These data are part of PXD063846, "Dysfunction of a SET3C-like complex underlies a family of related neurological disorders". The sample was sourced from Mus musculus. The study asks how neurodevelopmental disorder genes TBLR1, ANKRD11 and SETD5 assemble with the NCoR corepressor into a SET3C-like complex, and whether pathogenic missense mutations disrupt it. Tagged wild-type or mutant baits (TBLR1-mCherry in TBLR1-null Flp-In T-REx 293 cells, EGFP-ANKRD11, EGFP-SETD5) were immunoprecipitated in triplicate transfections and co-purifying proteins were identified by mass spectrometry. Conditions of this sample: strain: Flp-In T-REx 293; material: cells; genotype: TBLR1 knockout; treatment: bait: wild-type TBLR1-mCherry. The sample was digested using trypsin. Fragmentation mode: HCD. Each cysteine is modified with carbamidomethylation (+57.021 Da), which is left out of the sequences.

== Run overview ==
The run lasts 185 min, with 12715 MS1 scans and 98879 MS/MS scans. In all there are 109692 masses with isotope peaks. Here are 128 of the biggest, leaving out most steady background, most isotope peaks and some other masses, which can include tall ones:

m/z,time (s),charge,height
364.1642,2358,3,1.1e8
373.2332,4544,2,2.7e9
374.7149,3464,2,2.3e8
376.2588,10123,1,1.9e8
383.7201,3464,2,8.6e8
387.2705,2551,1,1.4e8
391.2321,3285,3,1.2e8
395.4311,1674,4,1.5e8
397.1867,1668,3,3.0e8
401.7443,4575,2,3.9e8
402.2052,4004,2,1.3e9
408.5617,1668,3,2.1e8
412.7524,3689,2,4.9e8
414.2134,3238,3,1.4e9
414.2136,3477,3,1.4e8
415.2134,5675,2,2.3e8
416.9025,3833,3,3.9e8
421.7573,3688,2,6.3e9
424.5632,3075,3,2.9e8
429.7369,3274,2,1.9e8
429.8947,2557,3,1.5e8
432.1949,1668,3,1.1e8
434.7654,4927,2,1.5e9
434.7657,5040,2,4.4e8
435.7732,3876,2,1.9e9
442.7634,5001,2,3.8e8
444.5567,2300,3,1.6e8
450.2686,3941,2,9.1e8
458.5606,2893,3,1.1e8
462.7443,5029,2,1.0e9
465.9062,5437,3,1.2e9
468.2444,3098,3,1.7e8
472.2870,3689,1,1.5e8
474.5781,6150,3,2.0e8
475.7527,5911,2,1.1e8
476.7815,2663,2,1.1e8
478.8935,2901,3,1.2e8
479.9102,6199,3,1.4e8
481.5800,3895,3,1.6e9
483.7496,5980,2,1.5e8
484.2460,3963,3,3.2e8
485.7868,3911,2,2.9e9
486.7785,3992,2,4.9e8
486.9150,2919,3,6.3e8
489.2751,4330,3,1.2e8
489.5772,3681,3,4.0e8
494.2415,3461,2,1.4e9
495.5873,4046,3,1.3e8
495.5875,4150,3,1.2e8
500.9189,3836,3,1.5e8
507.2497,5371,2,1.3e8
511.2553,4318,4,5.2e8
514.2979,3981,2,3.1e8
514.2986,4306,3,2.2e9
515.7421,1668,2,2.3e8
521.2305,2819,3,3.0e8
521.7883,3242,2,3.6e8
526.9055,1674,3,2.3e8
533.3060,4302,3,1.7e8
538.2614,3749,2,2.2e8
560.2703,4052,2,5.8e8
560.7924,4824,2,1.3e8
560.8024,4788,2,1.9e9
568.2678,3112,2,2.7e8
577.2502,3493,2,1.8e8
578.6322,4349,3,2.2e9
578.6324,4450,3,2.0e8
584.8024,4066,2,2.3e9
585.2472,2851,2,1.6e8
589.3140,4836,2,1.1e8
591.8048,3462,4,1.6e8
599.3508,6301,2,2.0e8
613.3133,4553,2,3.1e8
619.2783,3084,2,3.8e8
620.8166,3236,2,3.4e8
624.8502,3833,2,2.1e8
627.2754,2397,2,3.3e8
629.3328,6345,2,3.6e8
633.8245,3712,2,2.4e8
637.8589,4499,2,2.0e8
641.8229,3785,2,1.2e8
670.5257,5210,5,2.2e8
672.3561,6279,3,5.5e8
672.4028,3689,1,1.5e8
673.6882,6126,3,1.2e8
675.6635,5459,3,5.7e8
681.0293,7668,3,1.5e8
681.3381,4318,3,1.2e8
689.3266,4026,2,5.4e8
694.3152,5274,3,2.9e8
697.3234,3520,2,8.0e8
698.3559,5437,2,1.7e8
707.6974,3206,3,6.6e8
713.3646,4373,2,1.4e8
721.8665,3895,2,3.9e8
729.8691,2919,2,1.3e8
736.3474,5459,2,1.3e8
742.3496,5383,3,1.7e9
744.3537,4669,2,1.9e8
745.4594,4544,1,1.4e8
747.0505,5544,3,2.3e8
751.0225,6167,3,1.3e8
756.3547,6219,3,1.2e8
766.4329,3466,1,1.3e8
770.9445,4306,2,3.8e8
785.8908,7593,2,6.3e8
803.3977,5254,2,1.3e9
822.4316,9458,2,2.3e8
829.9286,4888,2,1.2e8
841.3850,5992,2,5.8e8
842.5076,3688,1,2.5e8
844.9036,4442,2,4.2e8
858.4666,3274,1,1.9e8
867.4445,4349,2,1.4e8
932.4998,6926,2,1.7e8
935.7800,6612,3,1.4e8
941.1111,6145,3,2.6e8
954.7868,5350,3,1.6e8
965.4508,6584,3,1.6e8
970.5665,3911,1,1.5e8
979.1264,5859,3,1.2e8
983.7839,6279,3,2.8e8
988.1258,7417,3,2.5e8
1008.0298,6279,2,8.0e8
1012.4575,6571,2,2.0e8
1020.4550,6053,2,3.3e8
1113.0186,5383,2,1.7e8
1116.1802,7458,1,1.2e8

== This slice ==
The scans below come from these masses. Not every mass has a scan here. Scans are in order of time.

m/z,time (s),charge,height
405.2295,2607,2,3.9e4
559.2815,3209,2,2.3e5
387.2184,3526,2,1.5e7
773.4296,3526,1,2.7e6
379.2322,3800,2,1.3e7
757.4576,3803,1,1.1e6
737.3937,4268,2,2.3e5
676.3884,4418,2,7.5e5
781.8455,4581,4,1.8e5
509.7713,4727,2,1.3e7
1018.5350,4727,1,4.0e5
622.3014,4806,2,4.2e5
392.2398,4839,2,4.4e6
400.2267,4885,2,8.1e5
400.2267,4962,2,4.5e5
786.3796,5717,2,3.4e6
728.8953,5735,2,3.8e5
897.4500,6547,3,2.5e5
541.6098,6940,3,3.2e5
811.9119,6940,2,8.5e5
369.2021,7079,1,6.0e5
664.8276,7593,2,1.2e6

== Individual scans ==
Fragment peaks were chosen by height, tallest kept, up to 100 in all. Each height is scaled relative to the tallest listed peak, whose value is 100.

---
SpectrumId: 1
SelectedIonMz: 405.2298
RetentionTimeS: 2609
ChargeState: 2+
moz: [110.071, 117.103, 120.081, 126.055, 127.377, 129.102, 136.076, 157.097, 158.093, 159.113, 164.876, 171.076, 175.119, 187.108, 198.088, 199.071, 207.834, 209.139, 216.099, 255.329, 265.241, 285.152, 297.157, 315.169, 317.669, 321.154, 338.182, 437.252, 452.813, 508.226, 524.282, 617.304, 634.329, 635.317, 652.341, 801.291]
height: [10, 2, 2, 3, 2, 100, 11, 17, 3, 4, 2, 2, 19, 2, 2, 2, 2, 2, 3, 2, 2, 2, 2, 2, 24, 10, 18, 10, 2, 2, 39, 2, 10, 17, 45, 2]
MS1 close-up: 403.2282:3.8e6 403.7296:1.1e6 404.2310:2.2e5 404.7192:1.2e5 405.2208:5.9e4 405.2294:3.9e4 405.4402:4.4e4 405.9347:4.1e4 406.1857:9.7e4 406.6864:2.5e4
Interpretation: VSVSVYR, probability 85%
Peak identities:
175.119,y1 +R
338.182,y2 +Y
437.252,y3 +V
524.282,y4 +S
187.108,b2 +VS
158.093,y1-NH3
321.154,y2-NH3
159.113,a2
136.076,imm. Y

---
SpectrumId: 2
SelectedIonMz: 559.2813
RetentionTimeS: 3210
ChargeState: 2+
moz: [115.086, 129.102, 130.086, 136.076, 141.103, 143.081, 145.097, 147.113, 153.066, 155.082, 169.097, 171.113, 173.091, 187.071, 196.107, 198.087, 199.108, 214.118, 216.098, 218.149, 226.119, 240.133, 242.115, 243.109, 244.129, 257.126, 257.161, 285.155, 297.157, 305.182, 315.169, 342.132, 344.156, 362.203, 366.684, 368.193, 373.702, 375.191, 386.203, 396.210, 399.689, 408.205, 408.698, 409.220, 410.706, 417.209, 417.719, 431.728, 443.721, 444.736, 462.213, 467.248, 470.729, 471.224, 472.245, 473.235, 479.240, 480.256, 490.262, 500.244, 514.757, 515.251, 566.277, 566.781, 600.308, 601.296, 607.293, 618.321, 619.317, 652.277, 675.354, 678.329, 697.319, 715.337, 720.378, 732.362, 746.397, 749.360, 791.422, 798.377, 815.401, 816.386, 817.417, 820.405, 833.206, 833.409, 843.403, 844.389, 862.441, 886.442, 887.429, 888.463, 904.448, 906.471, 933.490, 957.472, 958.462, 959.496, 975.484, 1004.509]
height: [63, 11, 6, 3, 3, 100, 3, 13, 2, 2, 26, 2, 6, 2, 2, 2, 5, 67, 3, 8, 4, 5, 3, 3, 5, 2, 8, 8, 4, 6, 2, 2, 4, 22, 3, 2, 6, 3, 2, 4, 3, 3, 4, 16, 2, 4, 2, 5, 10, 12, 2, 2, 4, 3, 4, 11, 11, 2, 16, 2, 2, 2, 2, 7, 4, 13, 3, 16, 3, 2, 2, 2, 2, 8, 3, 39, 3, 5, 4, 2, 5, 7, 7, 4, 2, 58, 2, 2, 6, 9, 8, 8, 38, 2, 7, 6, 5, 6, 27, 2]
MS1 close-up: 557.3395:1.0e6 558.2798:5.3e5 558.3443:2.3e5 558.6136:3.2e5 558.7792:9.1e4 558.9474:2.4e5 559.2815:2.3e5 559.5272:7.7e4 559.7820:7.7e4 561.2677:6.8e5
Interpretation: AAAATNQQGSAK, probability 99%
Peak identities:
147.113,y1 +K
218.149,y2 +A
305.182,y3 +S
362.203,y4 +G
490.262,y5 +Q
618.321,y6 +Q
732.362,y7 +N
366.684,y7(2+)
833.409,y8 +T
417.209,y8(2+)
904.448,y9 +A
975.484,y10 +A
143.081,b2 +AA
214.118,b3 +A
285.155,b4 +A
386.203,b5 +T
500.244,b6 +N
129.102,y1-H2O
130.086,y1-NH3
473.235,y5-NH3
600.308,y6-H2O
601.296,y6-NH3
715.337,y7-NH3
815.401,y8-H2O
816.386,y8-NH3
408.205,y8-H2O(2+)
408.698,y8-NH3(2+)
886.442,y9-H2O
887.429,y9-NH3
443.721,y9-H2O(2+)
957.472,y10-H2O
958.462,y10-NH3
479.240,y10-H2O(2+)
514.757,y11-H2O(2+)
515.251,y11-NH3(2+)
196.107,b3-H2O
368.193,b5-H2O
115.086,a2
257.161,a4
145.097,internal-AT-CO
155.082,internal-AT-H2O
173.091,internal-AT
198.087,internal-TN-H2O
216.098,internal-TN
226.119,internal-AAT-H2O
243.109,internal-NQ
244.129,internal-AAT
257.126,internal-QQ
344.156,internal-TNQ

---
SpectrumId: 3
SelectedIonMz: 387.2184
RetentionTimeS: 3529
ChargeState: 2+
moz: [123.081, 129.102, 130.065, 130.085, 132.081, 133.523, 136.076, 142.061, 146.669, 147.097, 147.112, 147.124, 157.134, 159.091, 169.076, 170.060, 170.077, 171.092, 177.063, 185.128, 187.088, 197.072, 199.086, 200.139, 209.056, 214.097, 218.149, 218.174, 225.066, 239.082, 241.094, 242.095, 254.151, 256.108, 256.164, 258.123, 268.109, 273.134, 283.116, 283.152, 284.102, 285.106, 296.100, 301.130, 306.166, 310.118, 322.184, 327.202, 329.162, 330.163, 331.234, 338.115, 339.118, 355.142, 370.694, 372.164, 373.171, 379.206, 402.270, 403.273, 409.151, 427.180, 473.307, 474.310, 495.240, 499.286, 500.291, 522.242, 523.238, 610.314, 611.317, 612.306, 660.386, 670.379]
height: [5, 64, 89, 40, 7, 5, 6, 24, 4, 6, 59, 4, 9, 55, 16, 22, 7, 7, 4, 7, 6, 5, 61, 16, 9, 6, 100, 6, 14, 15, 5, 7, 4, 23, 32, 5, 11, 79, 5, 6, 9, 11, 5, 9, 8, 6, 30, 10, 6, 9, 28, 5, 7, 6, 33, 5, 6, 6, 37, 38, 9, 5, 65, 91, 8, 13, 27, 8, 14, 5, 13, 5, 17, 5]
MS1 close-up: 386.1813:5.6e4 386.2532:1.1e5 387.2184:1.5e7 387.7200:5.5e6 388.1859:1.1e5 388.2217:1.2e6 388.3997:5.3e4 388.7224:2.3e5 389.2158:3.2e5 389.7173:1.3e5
Interpretation: NWAAIAK, probability 98%
Peak identities:
147.112,y1 +K
218.149,y2 +A
331.234,y3 +I
402.270,y4 +A
473.307,y5 +A
301.130,b2 +NW
372.164,b3 +A
129.102,y1-H2O
130.085,y1-NH3
200.139,y2-H2O
283.116,b2-H2O
284.102,b2-NH3
355.142,b3-NH3
273.134,a2
256.164,internal-AAI
327.202,internal-AAIA
329.162,internal-WAA
159.091,imm. W

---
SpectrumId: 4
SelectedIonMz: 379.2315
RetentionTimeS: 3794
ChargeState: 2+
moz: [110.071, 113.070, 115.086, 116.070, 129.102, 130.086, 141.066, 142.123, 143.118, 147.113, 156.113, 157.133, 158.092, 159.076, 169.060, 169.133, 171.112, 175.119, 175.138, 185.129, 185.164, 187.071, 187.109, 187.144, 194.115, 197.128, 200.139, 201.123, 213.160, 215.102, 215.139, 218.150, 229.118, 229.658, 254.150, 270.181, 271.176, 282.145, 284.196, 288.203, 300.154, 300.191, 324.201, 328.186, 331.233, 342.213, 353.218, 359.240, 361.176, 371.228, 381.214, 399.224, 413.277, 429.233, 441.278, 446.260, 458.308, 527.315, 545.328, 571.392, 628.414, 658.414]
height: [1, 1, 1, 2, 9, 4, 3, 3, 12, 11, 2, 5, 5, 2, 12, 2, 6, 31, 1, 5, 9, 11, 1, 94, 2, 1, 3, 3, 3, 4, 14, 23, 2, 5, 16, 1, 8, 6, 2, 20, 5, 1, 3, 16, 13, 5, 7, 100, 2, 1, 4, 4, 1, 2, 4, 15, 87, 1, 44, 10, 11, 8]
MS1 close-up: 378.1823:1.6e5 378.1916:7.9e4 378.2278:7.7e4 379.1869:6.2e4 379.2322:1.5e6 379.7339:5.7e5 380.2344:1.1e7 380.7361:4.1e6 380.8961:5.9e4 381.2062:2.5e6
Interpretation: EGIVALR, probability 99%
Peak identities:
175.119,y1 +R
288.203,y2 +L
359.240,y3 +A
458.308,y4 +V
229.658,y4(2+)
571.392,y5 +I
628.414,y6 +G
187.071,b2 +EG
300.154,b3 +I
399.224,b4 +V
158.092,y1-NH3
271.176,y2-NH3
342.213,y3-NH3
441.278,y4-NH3
169.060,b2-H2O
282.145,b3-H2O
381.214,b4-H2O
159.076,a2
371.228,a4
143.118,internal-GI-CO
157.133,internal-AL-CO
171.112,internal-GI
185.129,internal-AL
185.164,internal-IV-CO
213.160,internal-IV
270.181,internal-GIV
284.196,internal-IVA

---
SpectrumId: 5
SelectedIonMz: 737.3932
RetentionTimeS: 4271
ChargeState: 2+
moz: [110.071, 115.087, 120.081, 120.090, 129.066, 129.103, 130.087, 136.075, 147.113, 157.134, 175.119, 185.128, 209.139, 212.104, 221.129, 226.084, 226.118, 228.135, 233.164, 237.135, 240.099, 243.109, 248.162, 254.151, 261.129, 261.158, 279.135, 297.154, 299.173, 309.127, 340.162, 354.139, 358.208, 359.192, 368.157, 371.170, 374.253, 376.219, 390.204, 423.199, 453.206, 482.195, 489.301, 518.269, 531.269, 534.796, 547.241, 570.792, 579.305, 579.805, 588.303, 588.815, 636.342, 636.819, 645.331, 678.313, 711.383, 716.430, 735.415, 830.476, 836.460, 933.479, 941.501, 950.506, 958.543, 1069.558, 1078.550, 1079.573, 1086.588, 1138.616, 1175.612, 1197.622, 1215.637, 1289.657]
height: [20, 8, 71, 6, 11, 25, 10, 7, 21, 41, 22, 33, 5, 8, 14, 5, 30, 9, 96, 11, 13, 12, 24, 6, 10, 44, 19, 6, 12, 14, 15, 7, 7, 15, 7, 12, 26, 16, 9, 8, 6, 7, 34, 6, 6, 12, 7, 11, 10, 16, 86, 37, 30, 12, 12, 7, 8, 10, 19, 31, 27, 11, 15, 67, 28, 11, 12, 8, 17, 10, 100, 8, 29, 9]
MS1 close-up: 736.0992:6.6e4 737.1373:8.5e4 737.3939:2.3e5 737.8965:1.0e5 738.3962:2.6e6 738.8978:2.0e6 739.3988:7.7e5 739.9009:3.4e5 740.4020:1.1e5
Interpretation: ALNPQNTVFDAKR, probability 99%
Peak identities:
175.119,y1 +R
374.253,y3 +AK
636.342,y5 +FD
735.415,y6 +V
836.460,y7 +T
950.506,y8 +N
1078.550,y9 +Q
1175.612,y10 +P
588.303,y10(2+)
1289.657,y11 +N
645.331,y11(2+)
185.128,b2 +AL
299.173,b3 +N
933.479,y8-NH3
531.269,y9-NH3(2+)
579.305,y10-H2O(2+)
579.805,y10-NH3(2+)
636.819,y11-NH3(2+)
157.134,a2
212.104,internal-NP
226.118,internal-PQ
228.135,internal-LN
243.109,internal-QN
340.162,internal-NPQ
120.081,imm. F

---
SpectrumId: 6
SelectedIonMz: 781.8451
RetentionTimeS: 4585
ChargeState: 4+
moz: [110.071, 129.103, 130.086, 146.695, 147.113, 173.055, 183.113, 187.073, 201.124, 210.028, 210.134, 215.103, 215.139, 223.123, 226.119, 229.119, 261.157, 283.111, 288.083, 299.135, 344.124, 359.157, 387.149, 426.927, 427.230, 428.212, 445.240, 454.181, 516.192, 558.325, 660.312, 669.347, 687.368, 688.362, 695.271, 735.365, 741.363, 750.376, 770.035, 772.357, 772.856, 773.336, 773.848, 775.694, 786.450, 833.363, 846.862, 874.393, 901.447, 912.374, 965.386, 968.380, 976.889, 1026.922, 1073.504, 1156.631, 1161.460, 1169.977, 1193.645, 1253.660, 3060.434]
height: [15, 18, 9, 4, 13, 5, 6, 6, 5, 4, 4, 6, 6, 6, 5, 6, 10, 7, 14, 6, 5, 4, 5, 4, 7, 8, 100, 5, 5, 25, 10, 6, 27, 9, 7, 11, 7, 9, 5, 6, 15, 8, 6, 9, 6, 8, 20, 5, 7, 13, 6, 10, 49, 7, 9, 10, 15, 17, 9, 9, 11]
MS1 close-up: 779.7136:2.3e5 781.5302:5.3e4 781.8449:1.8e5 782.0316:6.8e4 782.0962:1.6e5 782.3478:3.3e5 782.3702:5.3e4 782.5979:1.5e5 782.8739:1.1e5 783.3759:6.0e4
Interpretation: GEENGAHTIANNHTDMMEVDGDVEIPSNK, probability 90%
Peak identities:
147.113,y1 +K
261.157,y2 +N
445.240,y4 +PS
223.123,y4(2+)
558.325,y5 +I
687.368,y6 +E
786.450,y7 +V
901.447,y8 +D
1073.504,y10 +DG
187.073,b2 +GE
695.271,b7
846.862,b16(2+)
912.374,b17(2+) +M
976.889,b18(2+) +E
1169.977,b22(2+)
129.103,y1-H2O
130.086,y1-NH3
427.230,y4-H2O
428.212,y4-NH3
669.347,y6-H2O
773.336,y14-H2O(2+)
773.848,y14-NH3(2+)
968.380,b18-NH3(2+)
1161.460,b22-NH3(2+)
173.055,internal-DG
201.124,internal-EV-CO
215.103,internal-VD
215.139,internal-TI
229.119,internal-EV
288.083,internal-DGD
299.135,internal-PSN
387.149,internal-VDGD
110.071,imm. H

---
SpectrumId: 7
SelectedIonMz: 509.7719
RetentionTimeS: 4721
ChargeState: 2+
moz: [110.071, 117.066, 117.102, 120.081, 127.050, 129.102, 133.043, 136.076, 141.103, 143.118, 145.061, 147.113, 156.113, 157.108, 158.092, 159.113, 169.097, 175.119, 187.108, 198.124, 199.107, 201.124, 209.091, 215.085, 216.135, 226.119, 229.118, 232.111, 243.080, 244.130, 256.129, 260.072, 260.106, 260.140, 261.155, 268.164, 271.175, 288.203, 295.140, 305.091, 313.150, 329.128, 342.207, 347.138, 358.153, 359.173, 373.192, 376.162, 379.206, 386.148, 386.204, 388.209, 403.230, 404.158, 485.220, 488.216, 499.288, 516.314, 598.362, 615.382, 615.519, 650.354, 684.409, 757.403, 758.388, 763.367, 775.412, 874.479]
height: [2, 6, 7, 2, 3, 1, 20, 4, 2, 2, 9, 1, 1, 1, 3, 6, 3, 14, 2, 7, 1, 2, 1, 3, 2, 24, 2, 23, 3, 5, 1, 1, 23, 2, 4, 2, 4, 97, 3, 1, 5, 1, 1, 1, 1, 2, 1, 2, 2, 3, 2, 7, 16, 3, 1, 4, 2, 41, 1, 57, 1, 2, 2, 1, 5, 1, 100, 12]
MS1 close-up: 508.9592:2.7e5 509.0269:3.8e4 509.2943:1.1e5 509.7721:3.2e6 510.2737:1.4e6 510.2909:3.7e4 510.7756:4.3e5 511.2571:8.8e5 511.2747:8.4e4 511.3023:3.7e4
Interpretation: GSVCVLDLR, probability 99%
Peak identities:
175.119,y1 +R
288.203,y2 +L
403.230,y3 +D
516.314,y4 +L
615.382,y5 +V
775.412,y6 +C
388.209,y6(2+)
874.479,y7 +V
145.061,b2 +GS
244.130,b3 +V
404.158,b4 +C
157.108,y1-H2O
158.092,y1-NH3
271.175,y2-NH3
386.204,y3-NH3
499.288,y4-NH3
757.403,y6-H2O
758.388,y6-NH3
379.206,y6-H2O(2+)
127.050,b2-H2O
226.119,b3-H2O
386.148,b4-H2O
485.220,b5-H2O
117.066,a2
216.135,a3
376.162,a4
159.113,internal-SV-CO
169.097,internal-SV-H2O
187.108,internal-SV
201.124,internal-LD-CO
229.118,internal-LD
232.111,internal-VC-CO
260.106,internal-VC
329.128,internal-SVC-H2O
347.138,internal-SVC
359.173,internal-VCV
373.192,internal-CVL
488.216,internal-CVLD
133.043,imm. C(cam)

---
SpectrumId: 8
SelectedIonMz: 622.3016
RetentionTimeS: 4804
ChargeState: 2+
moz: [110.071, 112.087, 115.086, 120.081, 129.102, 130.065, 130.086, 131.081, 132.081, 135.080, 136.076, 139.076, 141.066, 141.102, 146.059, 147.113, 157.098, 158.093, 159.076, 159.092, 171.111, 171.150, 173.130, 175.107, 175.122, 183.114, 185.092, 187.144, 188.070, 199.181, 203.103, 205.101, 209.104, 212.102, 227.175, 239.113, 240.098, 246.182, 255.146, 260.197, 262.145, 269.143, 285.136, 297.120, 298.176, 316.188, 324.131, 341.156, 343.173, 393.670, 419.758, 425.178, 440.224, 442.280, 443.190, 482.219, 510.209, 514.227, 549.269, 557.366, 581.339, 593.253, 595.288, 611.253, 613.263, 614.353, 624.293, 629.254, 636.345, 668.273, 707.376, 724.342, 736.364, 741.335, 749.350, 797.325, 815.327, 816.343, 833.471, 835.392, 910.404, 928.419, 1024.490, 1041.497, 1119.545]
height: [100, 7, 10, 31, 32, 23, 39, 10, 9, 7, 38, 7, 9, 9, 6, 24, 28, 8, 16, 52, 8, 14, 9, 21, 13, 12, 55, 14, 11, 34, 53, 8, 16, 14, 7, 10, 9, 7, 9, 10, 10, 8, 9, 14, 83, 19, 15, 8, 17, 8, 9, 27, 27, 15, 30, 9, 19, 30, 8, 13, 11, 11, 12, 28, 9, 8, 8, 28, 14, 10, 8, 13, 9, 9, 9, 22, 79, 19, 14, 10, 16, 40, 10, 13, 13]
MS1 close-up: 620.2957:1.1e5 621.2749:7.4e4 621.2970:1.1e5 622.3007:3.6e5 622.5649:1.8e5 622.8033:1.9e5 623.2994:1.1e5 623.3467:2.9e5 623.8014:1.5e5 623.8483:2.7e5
Interpretation: TTIIWDAHTGE, probability 99%
Peak identities:
443.190,y4
514.227,y5 +A
629.254,y6 +D
815.327,y7 +W
928.419,y8 +I
1041.497,y9 +I
203.103,b2 +TT
316.188,b3 +I
425.178,y4-H2O
797.325,y7-H2O
910.404,y8-H2O
185.092,b2-H2O
298.176,b3-H2O
175.107,a2
131.081,internal-TG-CO
141.066,internal-TG-H2O
159.076,internal-TG
199.181,internal-II-CO
209.104,internal-AH
227.175,internal-II
239.113,internal-HT
324.131,internal-DAH
510.209,internal-WDAH
110.071,imm. H
159.092,imm. W

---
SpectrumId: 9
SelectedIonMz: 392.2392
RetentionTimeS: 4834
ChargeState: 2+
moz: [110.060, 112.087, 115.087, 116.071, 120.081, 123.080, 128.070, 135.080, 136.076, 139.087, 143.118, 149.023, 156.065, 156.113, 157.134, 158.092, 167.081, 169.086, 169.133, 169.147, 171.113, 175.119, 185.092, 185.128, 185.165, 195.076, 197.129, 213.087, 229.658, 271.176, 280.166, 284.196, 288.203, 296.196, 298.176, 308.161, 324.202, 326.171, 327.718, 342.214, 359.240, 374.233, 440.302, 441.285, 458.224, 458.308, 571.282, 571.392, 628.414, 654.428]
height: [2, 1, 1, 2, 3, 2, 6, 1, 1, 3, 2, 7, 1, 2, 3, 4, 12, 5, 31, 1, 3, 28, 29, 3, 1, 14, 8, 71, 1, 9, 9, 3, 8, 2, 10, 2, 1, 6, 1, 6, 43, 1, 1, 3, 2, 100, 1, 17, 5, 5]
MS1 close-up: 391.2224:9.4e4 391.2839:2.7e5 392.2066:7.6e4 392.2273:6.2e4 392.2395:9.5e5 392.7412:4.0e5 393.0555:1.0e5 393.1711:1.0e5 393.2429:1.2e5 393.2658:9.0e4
Against scan 4, this peptide measures about 26.02 Da heavier. Recurring here: that scan's y1, y2, y3, y4, y4(2+), y5 and y6. Moved by the same mass: that scan's b2 to 213.087, b3 to 326.171.
Interpretation: [+26.0157]-EGIVALR, probability 85%
Peak identities:
175.119,y1 +R
288.203,y2 +L
359.240,y3 +A
458.308,y4 +V
229.658,y4(2+)
571.392,y5 +I
628.414,y6 +G
156.065,b1 +[+26.0157]-E
213.087,b2 +G
326.171,b3 +I
158.092,y1-NH3
271.176,y2-NH3
342.214,y3-NH3
441.285,y4-NH3
195.076,b2-H2O
308.161,b3-H2O
128.070,a1
185.092,a2
298.176,a3
143.118,internal-GI-CO
157.134,internal-AL-CO
171.113,internal-GI
185.128,internal-AL
284.196,internal-IVA
112.087,imm. R-NH3

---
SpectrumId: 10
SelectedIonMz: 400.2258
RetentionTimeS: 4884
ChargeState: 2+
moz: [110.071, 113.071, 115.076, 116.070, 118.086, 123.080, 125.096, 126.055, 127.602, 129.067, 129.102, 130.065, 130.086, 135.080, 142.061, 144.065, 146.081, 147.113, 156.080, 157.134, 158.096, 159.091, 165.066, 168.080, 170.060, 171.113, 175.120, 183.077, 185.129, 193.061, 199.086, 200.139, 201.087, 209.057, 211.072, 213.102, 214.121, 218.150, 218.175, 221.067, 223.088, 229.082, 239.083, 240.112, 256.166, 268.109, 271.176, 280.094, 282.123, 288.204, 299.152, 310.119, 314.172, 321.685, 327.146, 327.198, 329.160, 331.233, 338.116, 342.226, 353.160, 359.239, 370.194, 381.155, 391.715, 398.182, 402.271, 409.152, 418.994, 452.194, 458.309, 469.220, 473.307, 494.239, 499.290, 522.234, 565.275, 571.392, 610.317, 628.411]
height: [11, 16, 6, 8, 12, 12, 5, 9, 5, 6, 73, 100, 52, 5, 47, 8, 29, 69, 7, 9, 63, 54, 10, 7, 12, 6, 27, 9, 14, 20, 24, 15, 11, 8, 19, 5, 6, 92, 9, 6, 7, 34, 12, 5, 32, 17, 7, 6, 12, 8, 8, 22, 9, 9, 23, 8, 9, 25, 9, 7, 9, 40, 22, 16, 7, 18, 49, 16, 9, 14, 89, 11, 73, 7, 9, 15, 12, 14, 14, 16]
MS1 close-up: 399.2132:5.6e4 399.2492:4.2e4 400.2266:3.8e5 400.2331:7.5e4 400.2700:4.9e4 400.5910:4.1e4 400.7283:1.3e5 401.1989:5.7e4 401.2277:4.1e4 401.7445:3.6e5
Interpretation: [+26.0157]-NWAAIAK, probability 35%
Peak identities:
147.113,y1 +K
218.150,y2 +A
331.233,y3 +I
402.271,y4 +A
473.307,y5 +A
327.146,b2 +[+26.0157]-NW
398.182,b3 +A
469.220,b4 +A
129.102,y1-H2O
130.086,y1-NH3
200.139,y2-H2O
321.685,y6-NH3(2+)
310.119,b2-NH3
381.155,b3-NH3
452.194,b4-NH3
565.275,b5-NH3
113.071,a1
299.152,a2
391.715,precursor-NH3(2+)
256.166,internal-AAI
329.160,internal-WAA
159.091,imm. W

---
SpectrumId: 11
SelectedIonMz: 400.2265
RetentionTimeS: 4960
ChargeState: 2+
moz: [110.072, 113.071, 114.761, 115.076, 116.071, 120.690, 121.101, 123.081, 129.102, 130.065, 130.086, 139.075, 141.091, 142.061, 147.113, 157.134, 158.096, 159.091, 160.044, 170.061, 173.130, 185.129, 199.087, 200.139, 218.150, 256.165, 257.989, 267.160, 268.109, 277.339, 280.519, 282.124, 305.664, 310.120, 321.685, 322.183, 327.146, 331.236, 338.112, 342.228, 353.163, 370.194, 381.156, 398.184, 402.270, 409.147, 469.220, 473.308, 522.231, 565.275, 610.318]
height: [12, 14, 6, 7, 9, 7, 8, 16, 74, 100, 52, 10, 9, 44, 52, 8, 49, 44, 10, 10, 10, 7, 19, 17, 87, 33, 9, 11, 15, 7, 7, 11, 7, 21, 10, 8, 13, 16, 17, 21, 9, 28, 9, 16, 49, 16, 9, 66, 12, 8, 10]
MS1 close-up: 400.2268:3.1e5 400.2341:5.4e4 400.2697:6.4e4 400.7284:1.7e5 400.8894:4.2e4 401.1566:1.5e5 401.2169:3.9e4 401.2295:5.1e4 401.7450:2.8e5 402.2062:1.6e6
Against scan 3, this peptide measures about 26.02 Da heavier. The peaks in common include scan 3's y1, y2, y3, y4 and y5. Moved by the same mass: scan 3's b2 to 327.146, b3 to 398.184.
Interpretation: [+26.0157]-NWAAIAK, probability 70%
Peak identities:
147.113,y1 +K
218.150,y2 +A
331.236,y3 +I
402.270,y4 +A
473.308,y5 +A
327.146,b2 +[+26.0157]-NW
398.184,b3 +A
469.220,b4 +A
129.102,y1-H2O
130.086,y1-NH3
200.139,y2-H2O
321.685,y6-NH3(2+)
310.120,b2-NH3
381.156,b3-NH3
565.275,b5-NH3
113.071,a1
157.134,internal-AI-CO
185.129,internal-AI
256.165,internal-AAI
159.091,imm. W

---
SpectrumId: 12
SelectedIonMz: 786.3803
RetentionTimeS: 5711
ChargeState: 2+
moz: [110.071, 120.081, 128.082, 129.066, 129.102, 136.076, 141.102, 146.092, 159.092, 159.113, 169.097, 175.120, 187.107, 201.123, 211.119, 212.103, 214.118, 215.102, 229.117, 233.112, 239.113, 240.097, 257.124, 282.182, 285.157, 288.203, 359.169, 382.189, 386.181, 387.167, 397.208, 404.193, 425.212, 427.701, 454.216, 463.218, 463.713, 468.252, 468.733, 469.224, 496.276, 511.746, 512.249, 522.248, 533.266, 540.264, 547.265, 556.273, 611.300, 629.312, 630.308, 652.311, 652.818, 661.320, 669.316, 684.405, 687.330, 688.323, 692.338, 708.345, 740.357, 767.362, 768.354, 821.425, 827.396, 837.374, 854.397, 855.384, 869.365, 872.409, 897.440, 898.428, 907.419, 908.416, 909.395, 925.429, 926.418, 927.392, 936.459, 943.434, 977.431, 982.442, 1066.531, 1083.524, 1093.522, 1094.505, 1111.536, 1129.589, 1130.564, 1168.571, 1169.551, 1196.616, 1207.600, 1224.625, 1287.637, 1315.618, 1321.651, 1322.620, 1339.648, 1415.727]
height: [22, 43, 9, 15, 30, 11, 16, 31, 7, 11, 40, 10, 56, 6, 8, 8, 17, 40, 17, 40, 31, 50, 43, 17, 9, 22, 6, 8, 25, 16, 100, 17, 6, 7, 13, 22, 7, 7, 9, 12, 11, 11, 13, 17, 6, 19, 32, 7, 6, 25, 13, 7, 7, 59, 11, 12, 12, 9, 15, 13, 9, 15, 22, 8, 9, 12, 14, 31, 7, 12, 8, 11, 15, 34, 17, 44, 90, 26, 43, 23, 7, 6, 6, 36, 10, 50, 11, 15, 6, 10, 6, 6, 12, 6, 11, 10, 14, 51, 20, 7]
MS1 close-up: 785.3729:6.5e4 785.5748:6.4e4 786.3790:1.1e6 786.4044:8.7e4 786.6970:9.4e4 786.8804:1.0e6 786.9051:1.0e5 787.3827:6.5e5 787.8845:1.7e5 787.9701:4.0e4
Interpretation: QQFPFHSAPALDVD, probability 99%
Peak identities:
233.112,y2 +VD
629.312,y6
1168.571,y11
1315.618,y12 +F
257.124,b2 +QQ
404.193,b3 +F
872.409,b7
943.434,b8 +A
1111.536,b10 +PA
556.273,b10(2+)
1224.625,b11 +L
1339.648,b12 +D
215.102,y2-H2O
611.300,y6-H2O
239.113,b2-H2O
240.097,b2-NH3
386.181,b3-H2O
387.167,b3-NH3
630.308,b5-H2O
767.362,b6-H2O
768.354,b6-NH3
854.397,b7-H2O
855.384,b7-NH3
427.701,b7-H2O(2+)
925.429,b8-H2O
926.418,b8-NH3
463.218,b8-H2O(2+)
463.713,b8-NH3(2+)
511.746,b9-H2O(2+)
1093.522,b10-H2O
1094.505,b10-NH3
547.265,b10-H2O(2+)
1207.600,b11-NH3
1321.651,b12-H2O
1322.620,b12-NH3
661.320,b12-H2O(2+)
1196.616,a11
141.102,internal-AP-CO
169.097,internal-AP
201.123,internal-LD-CO
229.117,internal-LD
282.182,internal-PAL
382.189,internal-PFH
397.208,internal-PALD
469.224,internal-PFHS
496.276,internal-PALDV
110.071,imm. H
120.081,imm. F
512.249,b9-H2O(2+)+i

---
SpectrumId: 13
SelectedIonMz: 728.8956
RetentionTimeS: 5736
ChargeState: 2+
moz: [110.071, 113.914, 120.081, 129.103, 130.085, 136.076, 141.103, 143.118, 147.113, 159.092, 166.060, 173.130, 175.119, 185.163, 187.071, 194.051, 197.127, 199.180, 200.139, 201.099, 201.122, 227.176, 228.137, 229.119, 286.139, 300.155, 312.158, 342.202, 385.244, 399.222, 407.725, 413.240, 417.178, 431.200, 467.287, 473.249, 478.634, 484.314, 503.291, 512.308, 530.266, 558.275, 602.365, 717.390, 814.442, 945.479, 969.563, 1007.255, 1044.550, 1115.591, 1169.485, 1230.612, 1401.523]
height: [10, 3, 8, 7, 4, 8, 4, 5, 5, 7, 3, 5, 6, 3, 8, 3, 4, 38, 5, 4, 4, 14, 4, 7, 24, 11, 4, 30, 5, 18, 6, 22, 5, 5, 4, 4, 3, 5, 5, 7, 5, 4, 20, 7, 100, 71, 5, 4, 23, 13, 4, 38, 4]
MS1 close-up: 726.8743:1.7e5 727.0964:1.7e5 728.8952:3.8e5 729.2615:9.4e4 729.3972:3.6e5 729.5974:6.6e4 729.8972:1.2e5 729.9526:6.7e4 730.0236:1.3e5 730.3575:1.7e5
Interpretation: LIDAVMPDVVQTR, probability 99%
Peak identities:
175.119,y1 +R
503.291,y4 +VQT
602.365,y5 +V
717.390,y6 +D
814.442,y7 +P
407.725,y7(2+)
945.479,y8 +M
473.249,y8(2+)
1044.550,y9 +V
1115.591,y10 +A
1230.612,y11 +D
227.176,b2 +LI
342.202,b3 +D
413.240,b4 +A
512.308,b5 +V
199.180,a2
385.244,a4
484.314,a5
187.071,internal-DA
200.139,internal-VQ-CO
201.122,internal-ID-CO
228.137,internal-VQ
229.119,internal-ID
286.139,internal-DAV
300.155,internal-IDA
312.158,internal-PDV
399.222,internal-IDAV
417.178,internal-DAVM

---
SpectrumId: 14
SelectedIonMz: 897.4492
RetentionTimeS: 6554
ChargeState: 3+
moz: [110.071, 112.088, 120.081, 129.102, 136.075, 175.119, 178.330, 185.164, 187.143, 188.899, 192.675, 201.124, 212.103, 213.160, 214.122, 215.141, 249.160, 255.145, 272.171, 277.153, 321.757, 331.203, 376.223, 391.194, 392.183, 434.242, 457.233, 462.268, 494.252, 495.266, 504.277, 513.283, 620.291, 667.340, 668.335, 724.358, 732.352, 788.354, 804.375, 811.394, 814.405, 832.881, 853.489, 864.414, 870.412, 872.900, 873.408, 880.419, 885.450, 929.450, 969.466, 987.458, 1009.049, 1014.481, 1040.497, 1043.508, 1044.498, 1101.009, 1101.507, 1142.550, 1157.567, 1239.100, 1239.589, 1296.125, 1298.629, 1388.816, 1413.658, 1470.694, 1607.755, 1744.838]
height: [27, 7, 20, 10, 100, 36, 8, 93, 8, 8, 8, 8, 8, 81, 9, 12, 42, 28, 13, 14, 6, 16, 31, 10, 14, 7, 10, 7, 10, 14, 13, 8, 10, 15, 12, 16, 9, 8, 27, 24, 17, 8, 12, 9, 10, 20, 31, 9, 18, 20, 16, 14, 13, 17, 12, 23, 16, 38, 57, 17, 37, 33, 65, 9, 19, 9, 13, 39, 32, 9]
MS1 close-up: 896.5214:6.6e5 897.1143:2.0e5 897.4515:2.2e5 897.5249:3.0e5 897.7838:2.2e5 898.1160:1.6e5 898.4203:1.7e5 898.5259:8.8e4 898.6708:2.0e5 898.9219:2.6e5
Interpretation: VLYIDIDIHHGDGVQEAFYLTDR via the M+1 peak, probability 99%
Peak identities:
175.119,y1 +R
391.194,y3 +TD
504.277,y4 +L
667.340,y5 +Y
814.405,y6 +F
885.450,y7 +A
1014.481,y8 +E
1142.550,y9 +Q
1298.629,y11 +GV
1413.658,y12 +D
1470.694,y13 +G
1607.755,y14 +H
804.375,y14(2+)
1744.838,y15 +H
872.900,y15(2+)
929.450,y16(2+) +I
1043.508,y18(2+) +ID
1101.009,y19(2+) +D
1157.567,y20(2+) +I
1239.100,y21(2+) +Y
213.160,b2 +VL
376.223,b3 +Y
185.164,a2
187.143,internal-LT-CO
215.141,internal-LT
249.160,internal-LY-CO
277.153,internal-LY
392.183,internal-YID
457.233,internal-IDID
110.071,imm. H
112.088,imm. R-NH3
120.081,imm. F
136.075,imm. Y
873.408,y15(2+)+i
1101.507,y19(2+)+i

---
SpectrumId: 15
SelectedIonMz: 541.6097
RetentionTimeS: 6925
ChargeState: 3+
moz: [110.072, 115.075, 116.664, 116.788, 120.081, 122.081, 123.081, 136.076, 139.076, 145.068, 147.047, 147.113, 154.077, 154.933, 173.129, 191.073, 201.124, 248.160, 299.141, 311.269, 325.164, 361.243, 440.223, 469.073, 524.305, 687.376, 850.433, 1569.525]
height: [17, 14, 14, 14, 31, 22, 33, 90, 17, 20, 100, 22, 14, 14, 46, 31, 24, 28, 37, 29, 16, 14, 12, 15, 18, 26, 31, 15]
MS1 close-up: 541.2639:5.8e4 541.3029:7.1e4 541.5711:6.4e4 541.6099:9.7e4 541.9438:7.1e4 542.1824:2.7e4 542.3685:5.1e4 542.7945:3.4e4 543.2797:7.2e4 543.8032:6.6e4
Interpretation: TVAECVLYYYLTK, probability 99%
Peak identities:
147.113,y1 +K
248.160,y2 +T
361.243,y3 +L
524.305,y4 +Y
687.376,y5 +Y
850.433,y6 +Y
201.124,b2 +TV
173.129,a2
136.076,imm. Y

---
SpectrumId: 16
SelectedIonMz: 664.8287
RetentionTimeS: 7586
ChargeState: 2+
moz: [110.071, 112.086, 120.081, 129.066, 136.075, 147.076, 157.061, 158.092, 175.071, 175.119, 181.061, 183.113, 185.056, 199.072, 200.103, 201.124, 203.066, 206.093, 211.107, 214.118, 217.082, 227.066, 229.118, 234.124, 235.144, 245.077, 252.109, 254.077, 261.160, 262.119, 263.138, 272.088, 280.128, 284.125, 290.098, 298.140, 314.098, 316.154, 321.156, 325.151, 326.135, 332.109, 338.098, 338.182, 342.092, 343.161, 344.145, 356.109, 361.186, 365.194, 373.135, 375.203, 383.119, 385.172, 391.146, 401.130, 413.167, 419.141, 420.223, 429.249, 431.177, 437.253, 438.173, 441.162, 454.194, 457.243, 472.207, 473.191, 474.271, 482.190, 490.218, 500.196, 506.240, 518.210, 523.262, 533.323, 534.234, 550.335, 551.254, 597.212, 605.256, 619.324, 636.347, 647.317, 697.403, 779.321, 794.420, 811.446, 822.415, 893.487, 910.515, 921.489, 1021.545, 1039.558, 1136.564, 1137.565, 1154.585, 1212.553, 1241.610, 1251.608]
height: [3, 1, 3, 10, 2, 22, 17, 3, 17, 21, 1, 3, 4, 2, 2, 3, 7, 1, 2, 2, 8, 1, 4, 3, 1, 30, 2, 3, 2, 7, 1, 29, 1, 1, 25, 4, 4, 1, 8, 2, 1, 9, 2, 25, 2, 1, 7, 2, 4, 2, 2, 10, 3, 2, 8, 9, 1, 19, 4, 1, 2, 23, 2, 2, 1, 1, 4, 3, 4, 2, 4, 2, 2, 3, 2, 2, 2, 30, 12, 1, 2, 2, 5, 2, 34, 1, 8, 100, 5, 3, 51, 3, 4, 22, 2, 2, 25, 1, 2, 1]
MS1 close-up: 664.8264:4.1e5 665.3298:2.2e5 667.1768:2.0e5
Interpretation: SSDEVNFLVYR, probability 99%
Peak identities:
175.119,y1 +R
338.182,y2 +Y
437.253,y3 +V
550.335,y4 +L
697.403,y5 +F
811.446,y6 +N
910.515,y7 +V
1039.558,y8 +E
1154.585,y9 +D
1241.610,y10 +S
175.071,b2 +SS
290.098,b3 +D
419.141,b4 +E
518.210,b5 +V
779.321,b7 +NF
158.092,y1-NH3
321.156,y2-NH3
420.223,y3-NH3
794.420,y6-NH3
893.487,y7-NH3
1021.545,y8-H2O
1136.564,y9-H2O
1137.565,y9-NH3
157.061,b2-H2O
272.088,b3-H2O
401.130,b4-H2O
500.196,b5-H2O
147.076,a2
391.146,a4
490.218,a5
185.056,internal-SD-H2O
201.124,internal-EV-CO
203.066,internal-SD
211.107,internal-EV-H2O
214.118,internal-VN
217.082,internal-DE-CO
227.066,internal-DE-H2O
229.118,internal-EV
234.124,internal-NF-CO
235.144,internal-VY-CO
245.077,internal-DE
261.160,internal-FL
262.119,internal-NF
263.138,internal-VY
314.098,internal-SDE-H2O
325.151,internal-EVN-H2O
326.135,internal-DEV-H2O
332.109,internal-SDE
343.161,internal-EVN
344.145,internal-DEV
361.186,internal-VNF
375.203,internal-NFL
431.177,internal-SDEV
474.271,internal-VNFL
112.086,imm. R-NH3
120.081,imm. F
136.075,imm. Y

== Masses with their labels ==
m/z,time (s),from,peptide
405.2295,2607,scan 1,VSVSVYR
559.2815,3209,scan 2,AAAATNQQGSAK
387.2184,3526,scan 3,NWAAIAK
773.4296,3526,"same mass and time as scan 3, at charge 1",NWAAIAK
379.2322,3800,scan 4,EGIVALR
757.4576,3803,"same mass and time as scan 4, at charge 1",EGIVALR
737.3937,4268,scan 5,ALNPQNTVFDAKR
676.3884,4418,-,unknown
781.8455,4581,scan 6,GEENGAHTIANNHTDMMEVDGDVEIPSNK
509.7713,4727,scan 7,GSVCVLDLR
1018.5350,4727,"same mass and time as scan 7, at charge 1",GSVCVLDLR
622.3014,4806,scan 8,TTIIWDAHTGE
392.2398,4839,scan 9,[+26.0157]-EGIVALR
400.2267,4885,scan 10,[+26.0157]-NWAAIAK (only a guess)
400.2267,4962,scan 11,[+26.0157]-NWAAIAK (uncertain)
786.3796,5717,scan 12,QQFPFHSAPALDVD
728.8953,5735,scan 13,LIDAVMPDVVQTR
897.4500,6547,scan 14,VLYIDIDIHHGDGVQEAFYLTDR via the M+1 peak
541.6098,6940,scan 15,TVAECVLYYYLTK
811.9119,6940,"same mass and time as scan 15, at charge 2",TVAECVLYYYLTK
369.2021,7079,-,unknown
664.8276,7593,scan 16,SSDEVNFLVYR